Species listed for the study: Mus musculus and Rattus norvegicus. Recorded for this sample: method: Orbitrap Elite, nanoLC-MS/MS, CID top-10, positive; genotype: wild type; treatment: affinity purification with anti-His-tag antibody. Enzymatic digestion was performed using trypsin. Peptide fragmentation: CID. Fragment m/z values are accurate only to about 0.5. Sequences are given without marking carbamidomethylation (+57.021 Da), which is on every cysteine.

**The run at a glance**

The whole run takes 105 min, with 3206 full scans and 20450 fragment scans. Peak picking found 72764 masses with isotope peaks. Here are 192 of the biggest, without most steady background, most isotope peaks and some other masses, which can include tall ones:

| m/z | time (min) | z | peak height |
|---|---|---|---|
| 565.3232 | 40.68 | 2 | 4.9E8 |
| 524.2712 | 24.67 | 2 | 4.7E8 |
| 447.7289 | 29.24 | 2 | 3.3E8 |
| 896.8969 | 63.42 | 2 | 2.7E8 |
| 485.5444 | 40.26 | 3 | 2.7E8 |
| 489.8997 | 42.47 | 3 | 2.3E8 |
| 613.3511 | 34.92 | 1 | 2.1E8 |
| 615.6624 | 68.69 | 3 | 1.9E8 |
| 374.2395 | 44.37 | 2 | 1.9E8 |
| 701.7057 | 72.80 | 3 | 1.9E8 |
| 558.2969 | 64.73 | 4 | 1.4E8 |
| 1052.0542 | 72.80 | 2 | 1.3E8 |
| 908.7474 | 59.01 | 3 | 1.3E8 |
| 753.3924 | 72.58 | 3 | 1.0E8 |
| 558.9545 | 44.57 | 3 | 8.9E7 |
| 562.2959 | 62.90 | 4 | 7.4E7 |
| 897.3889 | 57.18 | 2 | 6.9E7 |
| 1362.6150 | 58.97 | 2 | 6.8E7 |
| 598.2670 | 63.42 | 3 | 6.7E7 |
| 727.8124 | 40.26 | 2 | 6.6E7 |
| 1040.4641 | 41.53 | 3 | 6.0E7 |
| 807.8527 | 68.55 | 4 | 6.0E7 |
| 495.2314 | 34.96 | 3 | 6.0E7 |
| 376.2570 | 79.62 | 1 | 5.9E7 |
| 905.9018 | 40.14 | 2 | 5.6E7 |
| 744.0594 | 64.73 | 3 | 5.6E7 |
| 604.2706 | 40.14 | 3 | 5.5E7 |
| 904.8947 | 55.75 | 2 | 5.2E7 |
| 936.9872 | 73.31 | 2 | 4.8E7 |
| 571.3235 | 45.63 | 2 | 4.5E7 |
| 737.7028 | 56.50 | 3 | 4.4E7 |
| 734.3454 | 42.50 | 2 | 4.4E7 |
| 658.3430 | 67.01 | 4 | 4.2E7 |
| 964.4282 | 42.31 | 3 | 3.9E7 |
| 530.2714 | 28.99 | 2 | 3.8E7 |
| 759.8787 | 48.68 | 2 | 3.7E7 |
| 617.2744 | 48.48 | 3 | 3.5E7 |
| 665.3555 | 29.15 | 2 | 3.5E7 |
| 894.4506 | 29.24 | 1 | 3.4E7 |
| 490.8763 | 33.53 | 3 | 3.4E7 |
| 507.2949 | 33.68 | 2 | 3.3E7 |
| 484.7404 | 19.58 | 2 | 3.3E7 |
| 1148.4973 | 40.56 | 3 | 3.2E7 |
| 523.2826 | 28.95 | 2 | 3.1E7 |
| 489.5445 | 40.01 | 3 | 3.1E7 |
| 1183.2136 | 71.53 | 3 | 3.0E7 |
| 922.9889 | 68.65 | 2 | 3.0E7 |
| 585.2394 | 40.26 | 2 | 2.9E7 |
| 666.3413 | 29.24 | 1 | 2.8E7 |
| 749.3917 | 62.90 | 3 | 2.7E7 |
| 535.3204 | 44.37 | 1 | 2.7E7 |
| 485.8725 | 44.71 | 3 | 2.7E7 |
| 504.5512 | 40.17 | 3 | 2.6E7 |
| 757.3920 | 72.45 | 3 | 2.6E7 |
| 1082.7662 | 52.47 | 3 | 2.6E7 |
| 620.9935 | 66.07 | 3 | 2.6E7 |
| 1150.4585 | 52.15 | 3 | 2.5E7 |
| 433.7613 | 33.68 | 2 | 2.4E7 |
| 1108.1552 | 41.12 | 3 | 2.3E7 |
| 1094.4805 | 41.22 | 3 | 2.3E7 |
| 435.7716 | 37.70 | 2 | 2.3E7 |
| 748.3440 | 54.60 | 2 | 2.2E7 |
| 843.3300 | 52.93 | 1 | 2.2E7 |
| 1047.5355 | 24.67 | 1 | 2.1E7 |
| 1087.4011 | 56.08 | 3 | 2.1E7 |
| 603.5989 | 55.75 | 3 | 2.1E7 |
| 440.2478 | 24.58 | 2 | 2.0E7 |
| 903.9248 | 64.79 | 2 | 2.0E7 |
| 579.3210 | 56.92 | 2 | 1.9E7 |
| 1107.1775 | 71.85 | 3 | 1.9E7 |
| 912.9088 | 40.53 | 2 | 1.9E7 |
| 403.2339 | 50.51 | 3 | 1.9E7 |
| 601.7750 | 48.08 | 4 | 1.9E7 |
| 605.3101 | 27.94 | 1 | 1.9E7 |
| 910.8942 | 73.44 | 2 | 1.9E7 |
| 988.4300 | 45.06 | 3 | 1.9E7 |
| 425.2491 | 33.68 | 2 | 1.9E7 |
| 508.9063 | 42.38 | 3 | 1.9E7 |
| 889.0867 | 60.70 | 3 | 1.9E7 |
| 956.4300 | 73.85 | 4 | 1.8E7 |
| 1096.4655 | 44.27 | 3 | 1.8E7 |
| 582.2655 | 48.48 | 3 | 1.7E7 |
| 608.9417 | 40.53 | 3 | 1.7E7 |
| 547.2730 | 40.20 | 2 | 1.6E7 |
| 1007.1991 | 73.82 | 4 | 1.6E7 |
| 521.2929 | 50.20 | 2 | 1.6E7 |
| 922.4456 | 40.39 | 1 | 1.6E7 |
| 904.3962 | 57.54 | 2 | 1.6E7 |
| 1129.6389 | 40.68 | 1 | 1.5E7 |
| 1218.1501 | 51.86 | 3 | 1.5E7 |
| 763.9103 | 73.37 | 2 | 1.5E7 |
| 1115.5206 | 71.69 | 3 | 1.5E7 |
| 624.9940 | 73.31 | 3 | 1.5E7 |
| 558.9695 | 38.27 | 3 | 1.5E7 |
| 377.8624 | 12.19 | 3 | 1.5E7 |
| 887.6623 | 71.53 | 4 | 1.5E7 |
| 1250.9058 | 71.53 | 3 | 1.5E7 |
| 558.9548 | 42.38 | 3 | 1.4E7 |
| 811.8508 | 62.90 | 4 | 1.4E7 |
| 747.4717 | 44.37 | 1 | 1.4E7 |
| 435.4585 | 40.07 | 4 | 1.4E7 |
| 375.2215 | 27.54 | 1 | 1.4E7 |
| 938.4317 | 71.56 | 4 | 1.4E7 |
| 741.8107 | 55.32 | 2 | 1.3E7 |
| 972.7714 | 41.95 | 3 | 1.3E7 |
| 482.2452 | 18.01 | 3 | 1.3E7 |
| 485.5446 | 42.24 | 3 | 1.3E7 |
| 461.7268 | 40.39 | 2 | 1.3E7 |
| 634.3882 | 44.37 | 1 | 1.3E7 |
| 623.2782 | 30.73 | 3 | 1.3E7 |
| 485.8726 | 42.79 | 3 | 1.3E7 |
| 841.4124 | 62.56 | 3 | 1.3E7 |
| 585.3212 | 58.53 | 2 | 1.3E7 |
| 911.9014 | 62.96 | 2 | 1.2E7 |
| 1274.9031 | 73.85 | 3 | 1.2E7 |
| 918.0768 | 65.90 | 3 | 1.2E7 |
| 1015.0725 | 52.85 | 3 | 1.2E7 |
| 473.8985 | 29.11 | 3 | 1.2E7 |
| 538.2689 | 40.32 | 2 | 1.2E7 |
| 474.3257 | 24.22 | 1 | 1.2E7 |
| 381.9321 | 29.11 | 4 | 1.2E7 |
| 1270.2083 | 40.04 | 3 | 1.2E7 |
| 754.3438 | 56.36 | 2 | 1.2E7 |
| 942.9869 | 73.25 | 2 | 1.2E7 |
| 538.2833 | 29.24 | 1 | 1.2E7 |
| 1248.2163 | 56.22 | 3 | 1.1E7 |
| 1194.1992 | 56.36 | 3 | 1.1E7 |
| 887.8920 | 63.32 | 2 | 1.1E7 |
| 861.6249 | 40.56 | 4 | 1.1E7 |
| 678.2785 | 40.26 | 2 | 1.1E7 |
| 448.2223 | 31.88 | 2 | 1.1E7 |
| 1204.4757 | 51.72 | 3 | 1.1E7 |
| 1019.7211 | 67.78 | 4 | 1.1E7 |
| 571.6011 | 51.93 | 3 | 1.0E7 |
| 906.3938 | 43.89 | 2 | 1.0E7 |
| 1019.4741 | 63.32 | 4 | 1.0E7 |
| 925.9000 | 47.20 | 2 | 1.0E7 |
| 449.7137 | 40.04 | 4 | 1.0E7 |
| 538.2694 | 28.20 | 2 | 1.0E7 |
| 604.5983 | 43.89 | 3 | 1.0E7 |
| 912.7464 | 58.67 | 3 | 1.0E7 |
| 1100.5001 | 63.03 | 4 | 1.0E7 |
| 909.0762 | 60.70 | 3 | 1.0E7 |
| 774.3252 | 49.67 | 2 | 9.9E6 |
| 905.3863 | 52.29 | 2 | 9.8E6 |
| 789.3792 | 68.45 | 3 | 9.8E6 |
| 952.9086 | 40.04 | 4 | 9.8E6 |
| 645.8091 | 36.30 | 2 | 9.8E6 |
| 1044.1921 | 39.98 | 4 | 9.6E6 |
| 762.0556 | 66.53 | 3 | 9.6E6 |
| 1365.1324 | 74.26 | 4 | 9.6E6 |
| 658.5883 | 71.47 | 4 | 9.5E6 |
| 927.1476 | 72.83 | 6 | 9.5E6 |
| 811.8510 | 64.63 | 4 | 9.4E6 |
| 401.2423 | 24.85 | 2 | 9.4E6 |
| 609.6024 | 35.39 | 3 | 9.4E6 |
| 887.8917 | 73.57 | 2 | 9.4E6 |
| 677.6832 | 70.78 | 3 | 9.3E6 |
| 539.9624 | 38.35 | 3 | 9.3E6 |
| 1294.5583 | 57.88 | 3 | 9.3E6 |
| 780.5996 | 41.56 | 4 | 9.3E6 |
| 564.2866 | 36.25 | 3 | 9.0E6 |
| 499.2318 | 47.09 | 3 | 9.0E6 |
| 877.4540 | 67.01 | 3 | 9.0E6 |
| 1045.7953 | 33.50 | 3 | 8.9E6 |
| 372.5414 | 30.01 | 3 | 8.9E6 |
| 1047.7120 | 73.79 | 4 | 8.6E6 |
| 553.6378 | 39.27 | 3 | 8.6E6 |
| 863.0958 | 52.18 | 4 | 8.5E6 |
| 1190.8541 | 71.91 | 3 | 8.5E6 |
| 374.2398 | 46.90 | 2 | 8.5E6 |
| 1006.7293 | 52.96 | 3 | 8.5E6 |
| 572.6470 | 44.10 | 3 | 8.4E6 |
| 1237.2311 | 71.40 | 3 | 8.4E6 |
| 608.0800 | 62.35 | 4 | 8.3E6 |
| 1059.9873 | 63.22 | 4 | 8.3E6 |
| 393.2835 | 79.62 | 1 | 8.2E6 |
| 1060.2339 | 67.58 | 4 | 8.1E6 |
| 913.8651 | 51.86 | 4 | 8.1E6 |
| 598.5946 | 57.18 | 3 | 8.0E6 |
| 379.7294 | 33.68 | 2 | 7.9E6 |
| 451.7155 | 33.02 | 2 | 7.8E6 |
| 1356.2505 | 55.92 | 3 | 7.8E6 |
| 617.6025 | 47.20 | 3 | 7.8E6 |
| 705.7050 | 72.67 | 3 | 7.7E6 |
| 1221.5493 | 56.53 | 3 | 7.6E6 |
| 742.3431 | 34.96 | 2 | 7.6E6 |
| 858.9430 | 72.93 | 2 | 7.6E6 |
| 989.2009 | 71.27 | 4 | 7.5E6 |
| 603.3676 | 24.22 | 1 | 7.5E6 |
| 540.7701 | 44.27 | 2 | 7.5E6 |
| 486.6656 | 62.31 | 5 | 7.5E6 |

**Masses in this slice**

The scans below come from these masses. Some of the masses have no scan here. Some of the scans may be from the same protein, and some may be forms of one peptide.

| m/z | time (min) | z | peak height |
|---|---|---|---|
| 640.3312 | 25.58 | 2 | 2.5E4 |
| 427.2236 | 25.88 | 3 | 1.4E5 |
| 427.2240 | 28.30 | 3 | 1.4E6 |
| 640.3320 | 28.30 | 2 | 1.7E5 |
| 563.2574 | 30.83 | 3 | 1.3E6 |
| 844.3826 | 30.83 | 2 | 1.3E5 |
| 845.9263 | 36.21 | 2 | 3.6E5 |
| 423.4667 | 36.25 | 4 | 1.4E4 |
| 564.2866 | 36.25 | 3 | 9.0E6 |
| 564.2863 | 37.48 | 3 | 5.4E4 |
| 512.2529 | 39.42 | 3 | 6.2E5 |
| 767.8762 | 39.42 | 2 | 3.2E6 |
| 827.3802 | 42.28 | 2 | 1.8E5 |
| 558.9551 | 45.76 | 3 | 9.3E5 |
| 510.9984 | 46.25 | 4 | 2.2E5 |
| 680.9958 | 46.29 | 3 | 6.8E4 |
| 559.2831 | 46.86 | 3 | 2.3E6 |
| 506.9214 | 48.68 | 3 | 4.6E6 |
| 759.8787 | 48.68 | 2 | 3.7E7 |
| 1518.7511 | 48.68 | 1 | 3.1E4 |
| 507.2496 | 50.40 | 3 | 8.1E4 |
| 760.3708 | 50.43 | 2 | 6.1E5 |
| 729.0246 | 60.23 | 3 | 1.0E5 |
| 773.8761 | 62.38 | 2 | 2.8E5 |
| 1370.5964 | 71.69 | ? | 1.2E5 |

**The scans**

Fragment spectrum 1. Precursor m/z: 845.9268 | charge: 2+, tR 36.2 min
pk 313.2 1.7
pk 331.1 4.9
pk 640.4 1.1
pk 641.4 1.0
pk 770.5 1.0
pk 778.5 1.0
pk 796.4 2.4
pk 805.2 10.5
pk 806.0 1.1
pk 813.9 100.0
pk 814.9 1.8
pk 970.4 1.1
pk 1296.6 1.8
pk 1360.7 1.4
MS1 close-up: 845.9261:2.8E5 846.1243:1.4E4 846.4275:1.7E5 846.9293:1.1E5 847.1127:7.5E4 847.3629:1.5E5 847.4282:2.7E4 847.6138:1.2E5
Peak identities:
331.1 → y2
796.4 → y13++
313.2 → y2-H2O
1360.7 → b12
Likeliest peptide: VQNM(ox)SQSIEVLDRR (60%); else another sequence or form (40%)

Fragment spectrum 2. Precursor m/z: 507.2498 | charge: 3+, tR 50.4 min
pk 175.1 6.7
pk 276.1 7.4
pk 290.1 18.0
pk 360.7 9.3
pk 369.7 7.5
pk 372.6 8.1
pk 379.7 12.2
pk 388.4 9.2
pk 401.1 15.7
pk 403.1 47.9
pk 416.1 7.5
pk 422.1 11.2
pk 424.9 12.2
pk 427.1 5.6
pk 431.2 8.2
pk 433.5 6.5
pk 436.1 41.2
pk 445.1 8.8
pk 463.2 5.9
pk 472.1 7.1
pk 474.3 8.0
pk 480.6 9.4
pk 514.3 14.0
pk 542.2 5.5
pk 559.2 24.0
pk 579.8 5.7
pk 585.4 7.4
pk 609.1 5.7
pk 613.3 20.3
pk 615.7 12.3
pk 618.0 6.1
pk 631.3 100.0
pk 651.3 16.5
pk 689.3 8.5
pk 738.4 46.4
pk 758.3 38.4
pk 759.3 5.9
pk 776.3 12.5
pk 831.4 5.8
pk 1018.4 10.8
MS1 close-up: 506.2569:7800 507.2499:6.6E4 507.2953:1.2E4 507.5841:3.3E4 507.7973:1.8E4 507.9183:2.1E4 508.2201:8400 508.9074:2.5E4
Peak identities:
631.3 → y5
403.1 → y3
436.1 → b8-H2O++
758.3 → b7-H2O
559.2 → b10++
613.3 → y5-H2O
290.1 → y2
776.3 → b7
615.7 → b11++
379.7 → b7-H2O++
1018.4 → b9
480.6 → y8++
388.4 → b7++
445.1 → b8++
689.3 → b6
372.6 → y6++
474.3 → b4
416.1 → y7++
175.1 → y1
759.3 → b7-H2O M+1
831.4 → y7
Likeliest peptide: VQN(deam)MSQSIEVLDR (40%); else VQNMSQ(deam)SIEVLDR (40%); else VQ(deam)NMSQSIEVLDR (20%)

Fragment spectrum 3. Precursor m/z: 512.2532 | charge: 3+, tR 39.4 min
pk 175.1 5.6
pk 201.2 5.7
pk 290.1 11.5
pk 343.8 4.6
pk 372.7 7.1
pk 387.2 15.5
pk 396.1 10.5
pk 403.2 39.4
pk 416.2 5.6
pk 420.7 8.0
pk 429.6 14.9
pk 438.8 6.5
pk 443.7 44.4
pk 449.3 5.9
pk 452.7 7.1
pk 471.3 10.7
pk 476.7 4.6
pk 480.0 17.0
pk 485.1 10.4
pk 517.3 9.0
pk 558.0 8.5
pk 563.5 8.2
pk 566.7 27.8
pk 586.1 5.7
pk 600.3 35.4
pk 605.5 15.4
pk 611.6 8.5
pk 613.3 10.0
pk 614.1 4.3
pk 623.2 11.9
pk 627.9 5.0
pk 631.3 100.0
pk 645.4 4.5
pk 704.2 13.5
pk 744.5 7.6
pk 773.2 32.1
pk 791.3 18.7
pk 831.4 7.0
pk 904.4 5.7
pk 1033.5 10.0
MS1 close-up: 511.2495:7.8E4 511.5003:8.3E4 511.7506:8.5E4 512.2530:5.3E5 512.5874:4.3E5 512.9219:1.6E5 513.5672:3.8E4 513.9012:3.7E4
Peak identities:
631.3 → y5
443.7 → b8-H2O++
403.2 → y3
773.2 → b7-H2O
566.7 → b10++
791.3 → b7
480.0 → y8++
387.2 → b7-H2O++
704.2 → b6
623.2 → b11++
290.1 → y2
471.3 → y8-H2O++
396.1 → b7++
1033.5 → b9
613.3 → y5-H2O
517.3 → b9++
744.5 → y6
452.7 → b8++
372.7 → y6++
831.4 → y7
904.4 → b8
175.1 → y1
416.2 → y7++
343.8 → b6-H2O++
645.4 → y11-H2O++
614.1 → y5-H2O M+1
Likeliest peptide: VQNM(ox)SQSIEVLDR (99%)

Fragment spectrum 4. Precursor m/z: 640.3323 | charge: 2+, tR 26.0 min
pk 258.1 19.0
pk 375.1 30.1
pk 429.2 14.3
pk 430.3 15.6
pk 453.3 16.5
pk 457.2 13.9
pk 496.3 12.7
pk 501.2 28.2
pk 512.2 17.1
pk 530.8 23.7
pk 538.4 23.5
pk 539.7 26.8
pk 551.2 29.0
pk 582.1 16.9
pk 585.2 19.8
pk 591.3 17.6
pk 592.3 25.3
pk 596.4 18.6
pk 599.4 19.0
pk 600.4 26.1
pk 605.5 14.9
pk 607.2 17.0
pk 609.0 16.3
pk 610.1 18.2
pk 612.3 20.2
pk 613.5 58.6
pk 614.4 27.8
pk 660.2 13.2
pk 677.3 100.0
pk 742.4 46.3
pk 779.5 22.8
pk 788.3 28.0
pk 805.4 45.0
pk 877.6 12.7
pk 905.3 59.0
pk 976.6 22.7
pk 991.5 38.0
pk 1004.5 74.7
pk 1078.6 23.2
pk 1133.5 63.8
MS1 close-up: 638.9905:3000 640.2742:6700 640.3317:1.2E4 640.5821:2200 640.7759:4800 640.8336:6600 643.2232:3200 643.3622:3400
Peak identities:
1004.5 → b8
1133.5 → b9
905.3 → b7
742.4 → b6
375.1 → y3
501.2 → b4
538.4 → y4
779.5 → y6
976.6 → a8
258.1 → y2-H2O
596.4 → b5-H2O
453.3 → b7++
Likeliest peptide: TQRDLQYVEK (99%)

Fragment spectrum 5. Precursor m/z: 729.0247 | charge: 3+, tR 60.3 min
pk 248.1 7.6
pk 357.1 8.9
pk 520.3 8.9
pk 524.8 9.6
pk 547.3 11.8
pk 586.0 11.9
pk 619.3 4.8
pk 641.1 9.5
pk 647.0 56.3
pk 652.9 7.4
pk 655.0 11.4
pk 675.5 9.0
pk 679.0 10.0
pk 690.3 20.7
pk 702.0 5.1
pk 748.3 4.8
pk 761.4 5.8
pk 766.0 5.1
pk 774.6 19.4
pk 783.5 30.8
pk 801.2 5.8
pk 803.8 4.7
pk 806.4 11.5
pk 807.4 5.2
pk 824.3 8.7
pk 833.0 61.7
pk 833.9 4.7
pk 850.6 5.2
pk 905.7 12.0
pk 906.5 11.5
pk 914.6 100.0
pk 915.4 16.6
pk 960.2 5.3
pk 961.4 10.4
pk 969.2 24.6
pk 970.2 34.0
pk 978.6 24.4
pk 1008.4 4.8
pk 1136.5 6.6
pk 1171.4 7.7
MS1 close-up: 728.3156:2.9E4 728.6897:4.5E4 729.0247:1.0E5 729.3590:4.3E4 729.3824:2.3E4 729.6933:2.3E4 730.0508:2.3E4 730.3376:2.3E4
Peak identities:
914.6 → y15++
833.0 → y14++
783.5 → y13++
969.2 → b16++
978.6 → y16++
690.3 → b11++ or y17+++
774.6 → y13-H2O++
905.7 → y15-H2O++
547.3 → y5
806.4 → y7
655.0 → y11++
524.8 → y9++
675.5 → y6
357.1 → b3
520.3 → b4
248.1 → y2
652.9 → y16+++
1136.5 → b9
960.2 → b16-H2O++
807.4 → y7 M+1
619.3 → b5
748.3 → b6
Likeliest peptide: DLQYVEKMENQMKGLETK picked at isotope +1 (99%)

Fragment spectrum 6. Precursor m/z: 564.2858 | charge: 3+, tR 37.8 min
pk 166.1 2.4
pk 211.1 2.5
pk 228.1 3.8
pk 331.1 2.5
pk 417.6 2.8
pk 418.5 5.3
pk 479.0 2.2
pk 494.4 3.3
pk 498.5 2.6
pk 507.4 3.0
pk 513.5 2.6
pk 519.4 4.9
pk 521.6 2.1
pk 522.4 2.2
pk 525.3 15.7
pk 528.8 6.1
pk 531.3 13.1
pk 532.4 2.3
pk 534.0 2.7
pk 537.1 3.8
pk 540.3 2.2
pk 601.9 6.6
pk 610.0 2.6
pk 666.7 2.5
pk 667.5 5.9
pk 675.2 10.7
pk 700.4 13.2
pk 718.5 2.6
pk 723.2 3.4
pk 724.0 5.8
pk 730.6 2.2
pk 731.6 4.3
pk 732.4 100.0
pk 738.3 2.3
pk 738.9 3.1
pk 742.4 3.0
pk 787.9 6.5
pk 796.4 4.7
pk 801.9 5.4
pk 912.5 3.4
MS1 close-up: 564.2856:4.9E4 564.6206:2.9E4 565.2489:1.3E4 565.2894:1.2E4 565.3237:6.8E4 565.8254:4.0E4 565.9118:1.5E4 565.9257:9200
Peak identities:
732.4 → y12++
525.3 → y13-H2O+++
531.3 → y13+++
675.2 → y11++
601.9 → y10++
796.4 → y13++
228.1 → b2
494.4 → y8++
331.1 → y2
211.1 → b2-NH3
Likeliest peptide: VQNM(ox)SQSIEVLDRR (99%)

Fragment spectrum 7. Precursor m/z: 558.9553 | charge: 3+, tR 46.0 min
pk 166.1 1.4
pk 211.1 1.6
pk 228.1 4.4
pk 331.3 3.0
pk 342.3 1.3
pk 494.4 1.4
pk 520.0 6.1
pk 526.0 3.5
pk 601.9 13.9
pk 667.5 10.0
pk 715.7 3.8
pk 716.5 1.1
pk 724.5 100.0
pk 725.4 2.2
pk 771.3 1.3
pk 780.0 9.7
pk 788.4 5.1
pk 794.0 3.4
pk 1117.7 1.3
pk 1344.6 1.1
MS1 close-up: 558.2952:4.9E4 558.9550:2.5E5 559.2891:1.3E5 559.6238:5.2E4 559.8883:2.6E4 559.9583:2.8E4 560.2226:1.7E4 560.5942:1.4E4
Relative to scan 6, this peptide measures about 15.99 Da lighter. Shared peaks include that scan's b2, y2 and y10++. Moved by the same mass, divided by the ion's charge: that scan's y11++ to 667.5, y12++ to 724.5, y13++ to 788.4, y13+++ to 526.0.
Peak identities:
724.5 → y12++
601.9 → y10++
667.5 → y11++
520.0 → y13-H2O+++
788.4 → y13++
228.1 → b2
526.0 → y13+++
331.3 → y2
342.3 → b3
1344.6 → b12
Likeliest peptide: VQNMSQSIEVLDRR (90%)

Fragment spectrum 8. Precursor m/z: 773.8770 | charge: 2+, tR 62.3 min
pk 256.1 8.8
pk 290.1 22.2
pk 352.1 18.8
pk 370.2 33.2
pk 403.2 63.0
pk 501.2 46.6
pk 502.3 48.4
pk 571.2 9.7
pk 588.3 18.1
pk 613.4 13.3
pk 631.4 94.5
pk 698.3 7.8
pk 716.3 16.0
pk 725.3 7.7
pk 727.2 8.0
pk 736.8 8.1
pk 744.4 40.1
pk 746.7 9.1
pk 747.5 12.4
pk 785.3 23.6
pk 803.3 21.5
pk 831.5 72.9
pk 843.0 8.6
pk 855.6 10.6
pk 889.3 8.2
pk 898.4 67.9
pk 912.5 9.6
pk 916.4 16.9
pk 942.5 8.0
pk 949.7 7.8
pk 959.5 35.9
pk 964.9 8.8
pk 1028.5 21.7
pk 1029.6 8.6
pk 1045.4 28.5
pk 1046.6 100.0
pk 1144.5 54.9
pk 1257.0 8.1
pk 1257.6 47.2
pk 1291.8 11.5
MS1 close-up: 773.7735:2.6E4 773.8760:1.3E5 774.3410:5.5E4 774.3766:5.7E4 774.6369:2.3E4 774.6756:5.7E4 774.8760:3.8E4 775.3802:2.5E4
Compared with scan 3, the neutral mass is about 12.00 Da heavier. Shared peaks include that scan's y2, y3, y5, y6 and y7. Shifted by that mass: scan 3's b6 to 716.3, b7 to 803.3, b8 to 916.4, b9 to 1045.4.
Peak identities:
1046.6 → y9
631.4 → y5
831.5 → y7
898.4 → b8-H2O
403.2 → y3
1144.5 → b10
502.3 → y4
1257.6 → b11
501.2 → b4
744.4 → y6
959.5 → y8
370.2 → b3
1045.4 → b9
785.3 → b7-H2O
290.1 → y2
1028.5 → y9-H2O or b9-NH3
803.3 → b7
352.1 → b3-H2O
588.3 → b5
916.4 → b8
716.3 → b6
613.4 → y5-H2O
1291.8 → y11
571.2 → b5-NH3
256.1 → b2
942.5 → y8-NH3
698.3 → b6-H2O
Likeliest peptide: (fo)-VQNMSQSIEVLDR (90%)

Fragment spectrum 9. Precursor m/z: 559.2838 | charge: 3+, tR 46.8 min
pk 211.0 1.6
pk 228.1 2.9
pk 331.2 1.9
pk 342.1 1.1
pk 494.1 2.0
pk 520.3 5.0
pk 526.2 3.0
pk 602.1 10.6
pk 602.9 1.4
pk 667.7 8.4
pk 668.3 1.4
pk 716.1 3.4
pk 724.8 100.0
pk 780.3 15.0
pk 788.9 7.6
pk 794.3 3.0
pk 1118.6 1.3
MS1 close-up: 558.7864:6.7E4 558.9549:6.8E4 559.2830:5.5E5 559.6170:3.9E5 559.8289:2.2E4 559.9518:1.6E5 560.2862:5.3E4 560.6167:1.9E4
Relative to scan 7, the neutral mass is about 0.99 Da heavier. The peaks in common include that scan's b2, b3, y2, y10++, y11++, y12++ and y13+++.
Peak identities:
724.8 → y12++
780.3 → y13-NH3++ or y13-H2O++
602.1 → y10++
667.7 → y11++
788.9 → y13++
520.3 → y13-H2O+++
716.1 → y12-H2O++
526.2 → y13+++
228.1 → b2
331.2 → y2
342.1 → b3
Likeliest peptide: VQNMSQ(deam)SIEVLDRR (70%); else VQN(deam)MSQSIEVLDRR (15%); else another sequence or form (15%)

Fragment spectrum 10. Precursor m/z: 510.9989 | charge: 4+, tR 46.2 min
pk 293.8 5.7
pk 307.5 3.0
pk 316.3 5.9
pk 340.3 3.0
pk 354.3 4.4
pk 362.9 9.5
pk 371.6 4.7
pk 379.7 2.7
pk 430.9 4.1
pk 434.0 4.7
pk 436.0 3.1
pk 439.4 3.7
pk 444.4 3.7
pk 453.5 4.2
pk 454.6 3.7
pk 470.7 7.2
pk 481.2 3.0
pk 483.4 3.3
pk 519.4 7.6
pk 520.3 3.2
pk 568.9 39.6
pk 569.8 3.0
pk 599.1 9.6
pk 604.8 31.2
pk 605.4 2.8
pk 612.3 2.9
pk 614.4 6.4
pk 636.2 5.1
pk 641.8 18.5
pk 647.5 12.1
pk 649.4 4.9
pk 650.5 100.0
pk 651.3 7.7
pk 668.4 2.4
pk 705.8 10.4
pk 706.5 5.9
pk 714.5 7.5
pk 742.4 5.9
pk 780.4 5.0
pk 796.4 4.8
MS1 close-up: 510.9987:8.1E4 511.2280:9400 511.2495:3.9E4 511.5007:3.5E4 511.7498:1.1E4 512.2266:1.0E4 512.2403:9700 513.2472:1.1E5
Peak identities:
650.5 → y10++
568.9 → y9++
604.8 → y14+++
647.5 → y15+++
705.8 → y11-H2O++ or y11-NH3++
599.1 → y14-H2O+++ or y14-NH3+++
362.9 → b6-H2O++
519.4 → y8++
614.4 → b5
742.4 → b6
780.4 → y6
649.4 → y5
Likeliest peptide: TQRDLQYVEKMENQMK (99%)

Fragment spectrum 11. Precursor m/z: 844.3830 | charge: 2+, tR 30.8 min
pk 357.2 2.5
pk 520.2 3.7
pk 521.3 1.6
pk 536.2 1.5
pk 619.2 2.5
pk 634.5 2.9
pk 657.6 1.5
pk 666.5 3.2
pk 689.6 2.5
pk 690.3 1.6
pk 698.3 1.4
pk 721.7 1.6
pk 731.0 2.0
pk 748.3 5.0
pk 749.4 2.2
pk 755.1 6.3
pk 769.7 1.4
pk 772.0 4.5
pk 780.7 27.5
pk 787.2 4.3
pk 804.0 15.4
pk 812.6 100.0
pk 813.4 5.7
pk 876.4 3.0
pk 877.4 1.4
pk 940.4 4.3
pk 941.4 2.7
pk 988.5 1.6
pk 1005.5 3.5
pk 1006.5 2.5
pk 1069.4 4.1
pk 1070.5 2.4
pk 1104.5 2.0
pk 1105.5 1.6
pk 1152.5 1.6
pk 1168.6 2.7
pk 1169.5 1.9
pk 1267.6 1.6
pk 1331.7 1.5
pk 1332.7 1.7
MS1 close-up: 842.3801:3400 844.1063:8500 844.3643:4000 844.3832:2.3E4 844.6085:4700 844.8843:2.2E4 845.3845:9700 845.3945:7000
Peak identities:
748.3 → b6
940.4 → y7
1069.4 → y8
520.2 → b4
1005.5 → b8-H2O
666.5 → y10++
876.4 → b7
941.4 → y7 M+1
1168.6 → y9
619.2 → b5
357.2 → b3
1070.5 → y8 M+1
749.4 → b6 M+1
1169.5 → y9 M+1
1152.5 → b9
521.3 → b4 M+1
536.2 → y4
877.4 → b7 M+1
Likeliest peptide: DLQYVEKM(ox)ENQM(ox)K (99%)

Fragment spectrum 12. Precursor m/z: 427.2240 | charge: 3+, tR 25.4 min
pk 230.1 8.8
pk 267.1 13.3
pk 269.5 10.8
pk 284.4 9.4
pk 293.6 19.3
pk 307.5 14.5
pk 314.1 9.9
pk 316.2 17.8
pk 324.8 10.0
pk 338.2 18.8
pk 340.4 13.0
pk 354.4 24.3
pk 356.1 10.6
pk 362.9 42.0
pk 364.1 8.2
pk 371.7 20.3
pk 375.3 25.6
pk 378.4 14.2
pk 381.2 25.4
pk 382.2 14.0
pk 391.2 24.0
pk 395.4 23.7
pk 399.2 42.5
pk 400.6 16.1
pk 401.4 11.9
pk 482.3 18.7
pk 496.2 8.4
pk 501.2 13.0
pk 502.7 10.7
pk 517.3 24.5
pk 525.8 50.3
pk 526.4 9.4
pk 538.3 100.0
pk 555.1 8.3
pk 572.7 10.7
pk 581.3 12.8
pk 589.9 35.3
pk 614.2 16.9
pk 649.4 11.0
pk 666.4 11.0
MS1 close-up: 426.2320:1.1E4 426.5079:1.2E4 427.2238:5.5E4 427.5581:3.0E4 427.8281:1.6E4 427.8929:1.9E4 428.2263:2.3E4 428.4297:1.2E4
The same neutral mass as scan 4, at another charge. Shared peaks include scan 4's b4, y3 and y4.
Peak identities:
538.3 → y4
525.8 → y8++
362.9 → b6-H2O++
589.9 → y9++
375.3 → y3
371.7 → b6++
614.2 → b5
501.2 → b4
666.4 → y5
502.7 → b8++
230.1 → b2
Likeliest peptide: TQRDLQYVEK (99%)

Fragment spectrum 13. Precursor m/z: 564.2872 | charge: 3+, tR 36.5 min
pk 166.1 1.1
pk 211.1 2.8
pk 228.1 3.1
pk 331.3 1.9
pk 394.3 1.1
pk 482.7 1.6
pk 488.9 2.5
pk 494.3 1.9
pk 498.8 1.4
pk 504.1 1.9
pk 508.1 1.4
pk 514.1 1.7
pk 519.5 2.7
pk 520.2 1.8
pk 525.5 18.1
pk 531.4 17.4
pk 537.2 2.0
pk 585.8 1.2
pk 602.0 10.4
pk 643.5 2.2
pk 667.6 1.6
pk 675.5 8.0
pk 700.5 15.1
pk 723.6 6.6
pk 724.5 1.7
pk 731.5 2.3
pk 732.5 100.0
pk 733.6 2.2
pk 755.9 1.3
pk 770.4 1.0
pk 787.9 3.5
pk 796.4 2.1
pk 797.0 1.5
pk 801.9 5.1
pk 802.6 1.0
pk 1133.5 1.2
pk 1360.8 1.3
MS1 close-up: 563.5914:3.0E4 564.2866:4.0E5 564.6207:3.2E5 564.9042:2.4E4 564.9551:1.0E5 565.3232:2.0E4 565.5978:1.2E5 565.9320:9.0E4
Same precursor as scan 6. The peaks in common include scan 6's b2, y10++, y11++, y12++, y13++ and y13+++.
Peak identities:
732.5 → y12++
525.5 → y13-H2O+++
531.4 → y13+++
602.0 → y10++
675.5 → y11++
723.6 → y12-H2O++
228.1 → b2
211.1 → b2-NH3
796.4 → y13++
Likeliest peptide: VQNM(ox)SQSIEVLDRR (99%)

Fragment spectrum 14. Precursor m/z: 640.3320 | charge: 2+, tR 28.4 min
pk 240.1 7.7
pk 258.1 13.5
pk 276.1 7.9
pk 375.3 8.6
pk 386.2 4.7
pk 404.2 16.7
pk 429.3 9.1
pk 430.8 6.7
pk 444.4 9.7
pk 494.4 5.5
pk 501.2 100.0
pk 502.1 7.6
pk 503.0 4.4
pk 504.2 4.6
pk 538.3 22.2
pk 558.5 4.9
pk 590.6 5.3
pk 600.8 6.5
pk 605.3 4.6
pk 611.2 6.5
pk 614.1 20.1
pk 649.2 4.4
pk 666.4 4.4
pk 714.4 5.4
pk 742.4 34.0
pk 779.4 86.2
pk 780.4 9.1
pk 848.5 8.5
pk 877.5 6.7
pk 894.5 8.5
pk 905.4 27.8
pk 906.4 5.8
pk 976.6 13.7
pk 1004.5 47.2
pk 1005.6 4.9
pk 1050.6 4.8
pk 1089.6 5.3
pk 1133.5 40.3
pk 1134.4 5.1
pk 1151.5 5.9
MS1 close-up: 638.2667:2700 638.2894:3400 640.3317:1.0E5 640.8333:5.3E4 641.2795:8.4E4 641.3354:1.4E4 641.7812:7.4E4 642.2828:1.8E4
The same precursor as scan 4, but 2 min later. The peaks in common include that scan's b4, b6, b7, b8, b9, y3, y4 and y6.
Peak identities:
501.2 → b4
779.4 → y6
1004.5 → b8
1133.5 → b9
742.4 → b6
905.4 → b7
538.3 → y4
976.6 → a8
258.1 → y2-H2O
444.4 → b7-H2O++
780.4 → y6 M+1
375.3 → y3
894.5 → y7
276.1 → y2
502.1 → b4 M+1
906.4 → b7 M+1
714.4 → a6
1134.4 → b9 M+1
1005.6 → b8 M+1
1050.6 → y8
386.2 → b3
666.4 → y5
649.2 → y5-NH3
Likeliest peptide: TQRDLQYVEK (99%)

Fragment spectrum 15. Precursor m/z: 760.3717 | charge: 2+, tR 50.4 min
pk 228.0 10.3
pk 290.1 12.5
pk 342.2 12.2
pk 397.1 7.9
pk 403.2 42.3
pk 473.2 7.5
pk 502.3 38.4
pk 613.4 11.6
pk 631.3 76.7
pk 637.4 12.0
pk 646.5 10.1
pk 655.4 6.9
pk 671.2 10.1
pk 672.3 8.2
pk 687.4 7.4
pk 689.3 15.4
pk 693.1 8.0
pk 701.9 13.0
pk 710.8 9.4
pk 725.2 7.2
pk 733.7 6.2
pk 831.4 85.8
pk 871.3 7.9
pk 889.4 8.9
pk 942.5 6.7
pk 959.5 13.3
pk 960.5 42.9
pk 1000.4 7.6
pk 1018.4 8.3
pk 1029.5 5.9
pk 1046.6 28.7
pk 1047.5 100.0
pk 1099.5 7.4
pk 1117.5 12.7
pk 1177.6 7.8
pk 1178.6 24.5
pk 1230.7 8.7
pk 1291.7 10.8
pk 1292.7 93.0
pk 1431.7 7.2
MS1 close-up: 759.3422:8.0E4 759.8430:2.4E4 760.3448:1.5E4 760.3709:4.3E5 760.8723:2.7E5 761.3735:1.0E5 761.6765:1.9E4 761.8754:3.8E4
Compared with scan 3, this peptide measures about 15.01 Da lighter. The peaks in common include that scan's y2, y3, y5 and y7. Shifted by that mass: that scan's b6 to 689.3, b8 to 889.4, b9 to 1018.4.
Peak identities:
1047.5 → y9
1292.7 → y11
831.4 → y7
631.3 → y5
960.5 → y8
403.2 → y3
502.3 → y4
1178.6 → y10
689.3 → b6
701.9 → y12-H2O++
1117.5 → b10
290.1 → y2
342.2 → b3
613.4 → y5-H2O
228.0 → b2
671.2 → b6-H2O
710.8 → y12++
889.4 → b8
1230.7 → b11
1018.4 → b9
871.3 → b8-H2O
1000.4 → b9-H2O
473.2 → b4
1099.5 → b10-H2O
942.5 → y8-H2O
1029.5 → y9-H2O
Likeliest peptide: VQNMSQ(deam)SIEVLDR (95%)

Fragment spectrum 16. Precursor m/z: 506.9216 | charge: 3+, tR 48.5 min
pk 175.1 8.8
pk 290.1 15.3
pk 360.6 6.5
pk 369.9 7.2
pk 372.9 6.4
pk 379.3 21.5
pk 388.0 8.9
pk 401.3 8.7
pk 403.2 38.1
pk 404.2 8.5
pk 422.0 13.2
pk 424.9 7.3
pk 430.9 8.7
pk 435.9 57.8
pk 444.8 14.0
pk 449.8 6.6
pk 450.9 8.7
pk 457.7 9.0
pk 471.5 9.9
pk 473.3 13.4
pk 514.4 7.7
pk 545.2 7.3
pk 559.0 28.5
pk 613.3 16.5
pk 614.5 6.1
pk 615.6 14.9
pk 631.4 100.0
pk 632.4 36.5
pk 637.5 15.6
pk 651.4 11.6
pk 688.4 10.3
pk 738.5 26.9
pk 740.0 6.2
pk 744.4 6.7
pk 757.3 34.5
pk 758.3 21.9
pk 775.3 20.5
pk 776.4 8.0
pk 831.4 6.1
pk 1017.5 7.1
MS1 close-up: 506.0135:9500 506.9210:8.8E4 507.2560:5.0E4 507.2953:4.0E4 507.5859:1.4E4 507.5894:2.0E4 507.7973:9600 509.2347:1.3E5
Relative to scan 15, the neutral mass is about 0.99 Da lighter. The peaks in common include scan 15's b4, y2, y3, y5 and y7.
Peak identities:
631.4 → y5
435.9 → b8-H2O++
403.2 → y3
632.4 → y5 M+1
757.3 → b7-H2O
559.0 → b10++
758.3 → b7-H2O M+1
379.3 → b7-H2O++
775.3 → b7
613.3 → y5-H2O
637.5 → y11-H2O++
290.1 → y2
615.6 → b11++
444.8 → b8++
473.3 → b4
688.4 → b6
471.5 → y8-H2O++
388.0 → b7++
175.1 → y1
404.2 → y3 M+1
776.4 → b7 M+1
1017.5 → b9
744.4 → y6
372.9 → y6++
831.4 → y7
Likeliest peptide: VQNMSQSIEVLDR (99%)

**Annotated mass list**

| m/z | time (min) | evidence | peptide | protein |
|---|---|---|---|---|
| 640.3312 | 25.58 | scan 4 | TQRDLQYVEK | Olfm1 |
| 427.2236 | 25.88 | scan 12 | TQRDLQYVEK | Olfm1 |
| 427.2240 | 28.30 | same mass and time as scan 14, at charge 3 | TQRDLQYVEK | Olfm1 |
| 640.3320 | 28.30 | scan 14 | TQRDLQYVEK | Olfm1 |
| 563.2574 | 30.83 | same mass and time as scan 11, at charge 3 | DLQYVEKM(ox)ENQM(ox)K | Olfm1 |
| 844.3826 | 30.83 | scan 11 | DLQYVEKM(ox)ENQM(ox)K | Olfm1 |
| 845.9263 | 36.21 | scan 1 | VQNM(ox)SQSIEVLDRR (uncertain) | Olfm1, if the peptide is right |
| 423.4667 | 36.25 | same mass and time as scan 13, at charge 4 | VQNM(ox)SQSIEVLDRR | Olfm1 |
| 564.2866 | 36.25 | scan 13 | VQNM(ox)SQSIEVLDRR | Olfm1 |
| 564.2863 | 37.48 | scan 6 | VQNM(ox)SQSIEVLDRR | Olfm1 |
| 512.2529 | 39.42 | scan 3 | VQNM(ox)SQSIEVLDR | Olfm1 |
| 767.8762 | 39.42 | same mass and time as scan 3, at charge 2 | VQNM(ox)SQSIEVLDR | Olfm1 |
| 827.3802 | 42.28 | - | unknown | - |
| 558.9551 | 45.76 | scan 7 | VQNMSQSIEVLDRR | Olfm1 |
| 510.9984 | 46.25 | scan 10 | TQRDLQYVEKMENQMK | Olfm1 |
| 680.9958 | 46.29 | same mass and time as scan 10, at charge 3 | TQRDLQYVEKMENQMK | Olfm1 |
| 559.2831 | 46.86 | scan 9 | VQNMSQ(deam)SIEVLDRR (site uncertain) | Olfm1 |
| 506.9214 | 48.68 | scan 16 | VQNMSQSIEVLDR | Olfm1 |
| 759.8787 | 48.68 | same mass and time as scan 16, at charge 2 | VQNMSQSIEVLDR | Olfm1 |
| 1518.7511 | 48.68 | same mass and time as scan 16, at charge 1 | VQNMSQSIEVLDR | Olfm1 |
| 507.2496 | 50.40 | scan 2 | VQN(deam)MSQSIEVLDR (site uncertain) | Olfm1 |
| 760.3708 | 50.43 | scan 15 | VQNMSQ(deam)SIEVLDR | Olfm1 |
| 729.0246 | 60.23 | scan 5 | DLQYVEKMENQMKGLETK picked at isotope +1 | Olfm1 |
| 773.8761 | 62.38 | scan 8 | (fo)-VQNMSQSIEVLDR | Olfm1 |
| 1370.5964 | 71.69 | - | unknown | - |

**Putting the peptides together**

- Scans 2, 3, 4, 5, 6, 7, 8, 9, 10, 11, 12, 13, 14, 15 and 16: 6 peptides of Noelin (Olfm1, O88998). These scans cover residues 101-135 of its 485 residues. Scan 1 may belong here too.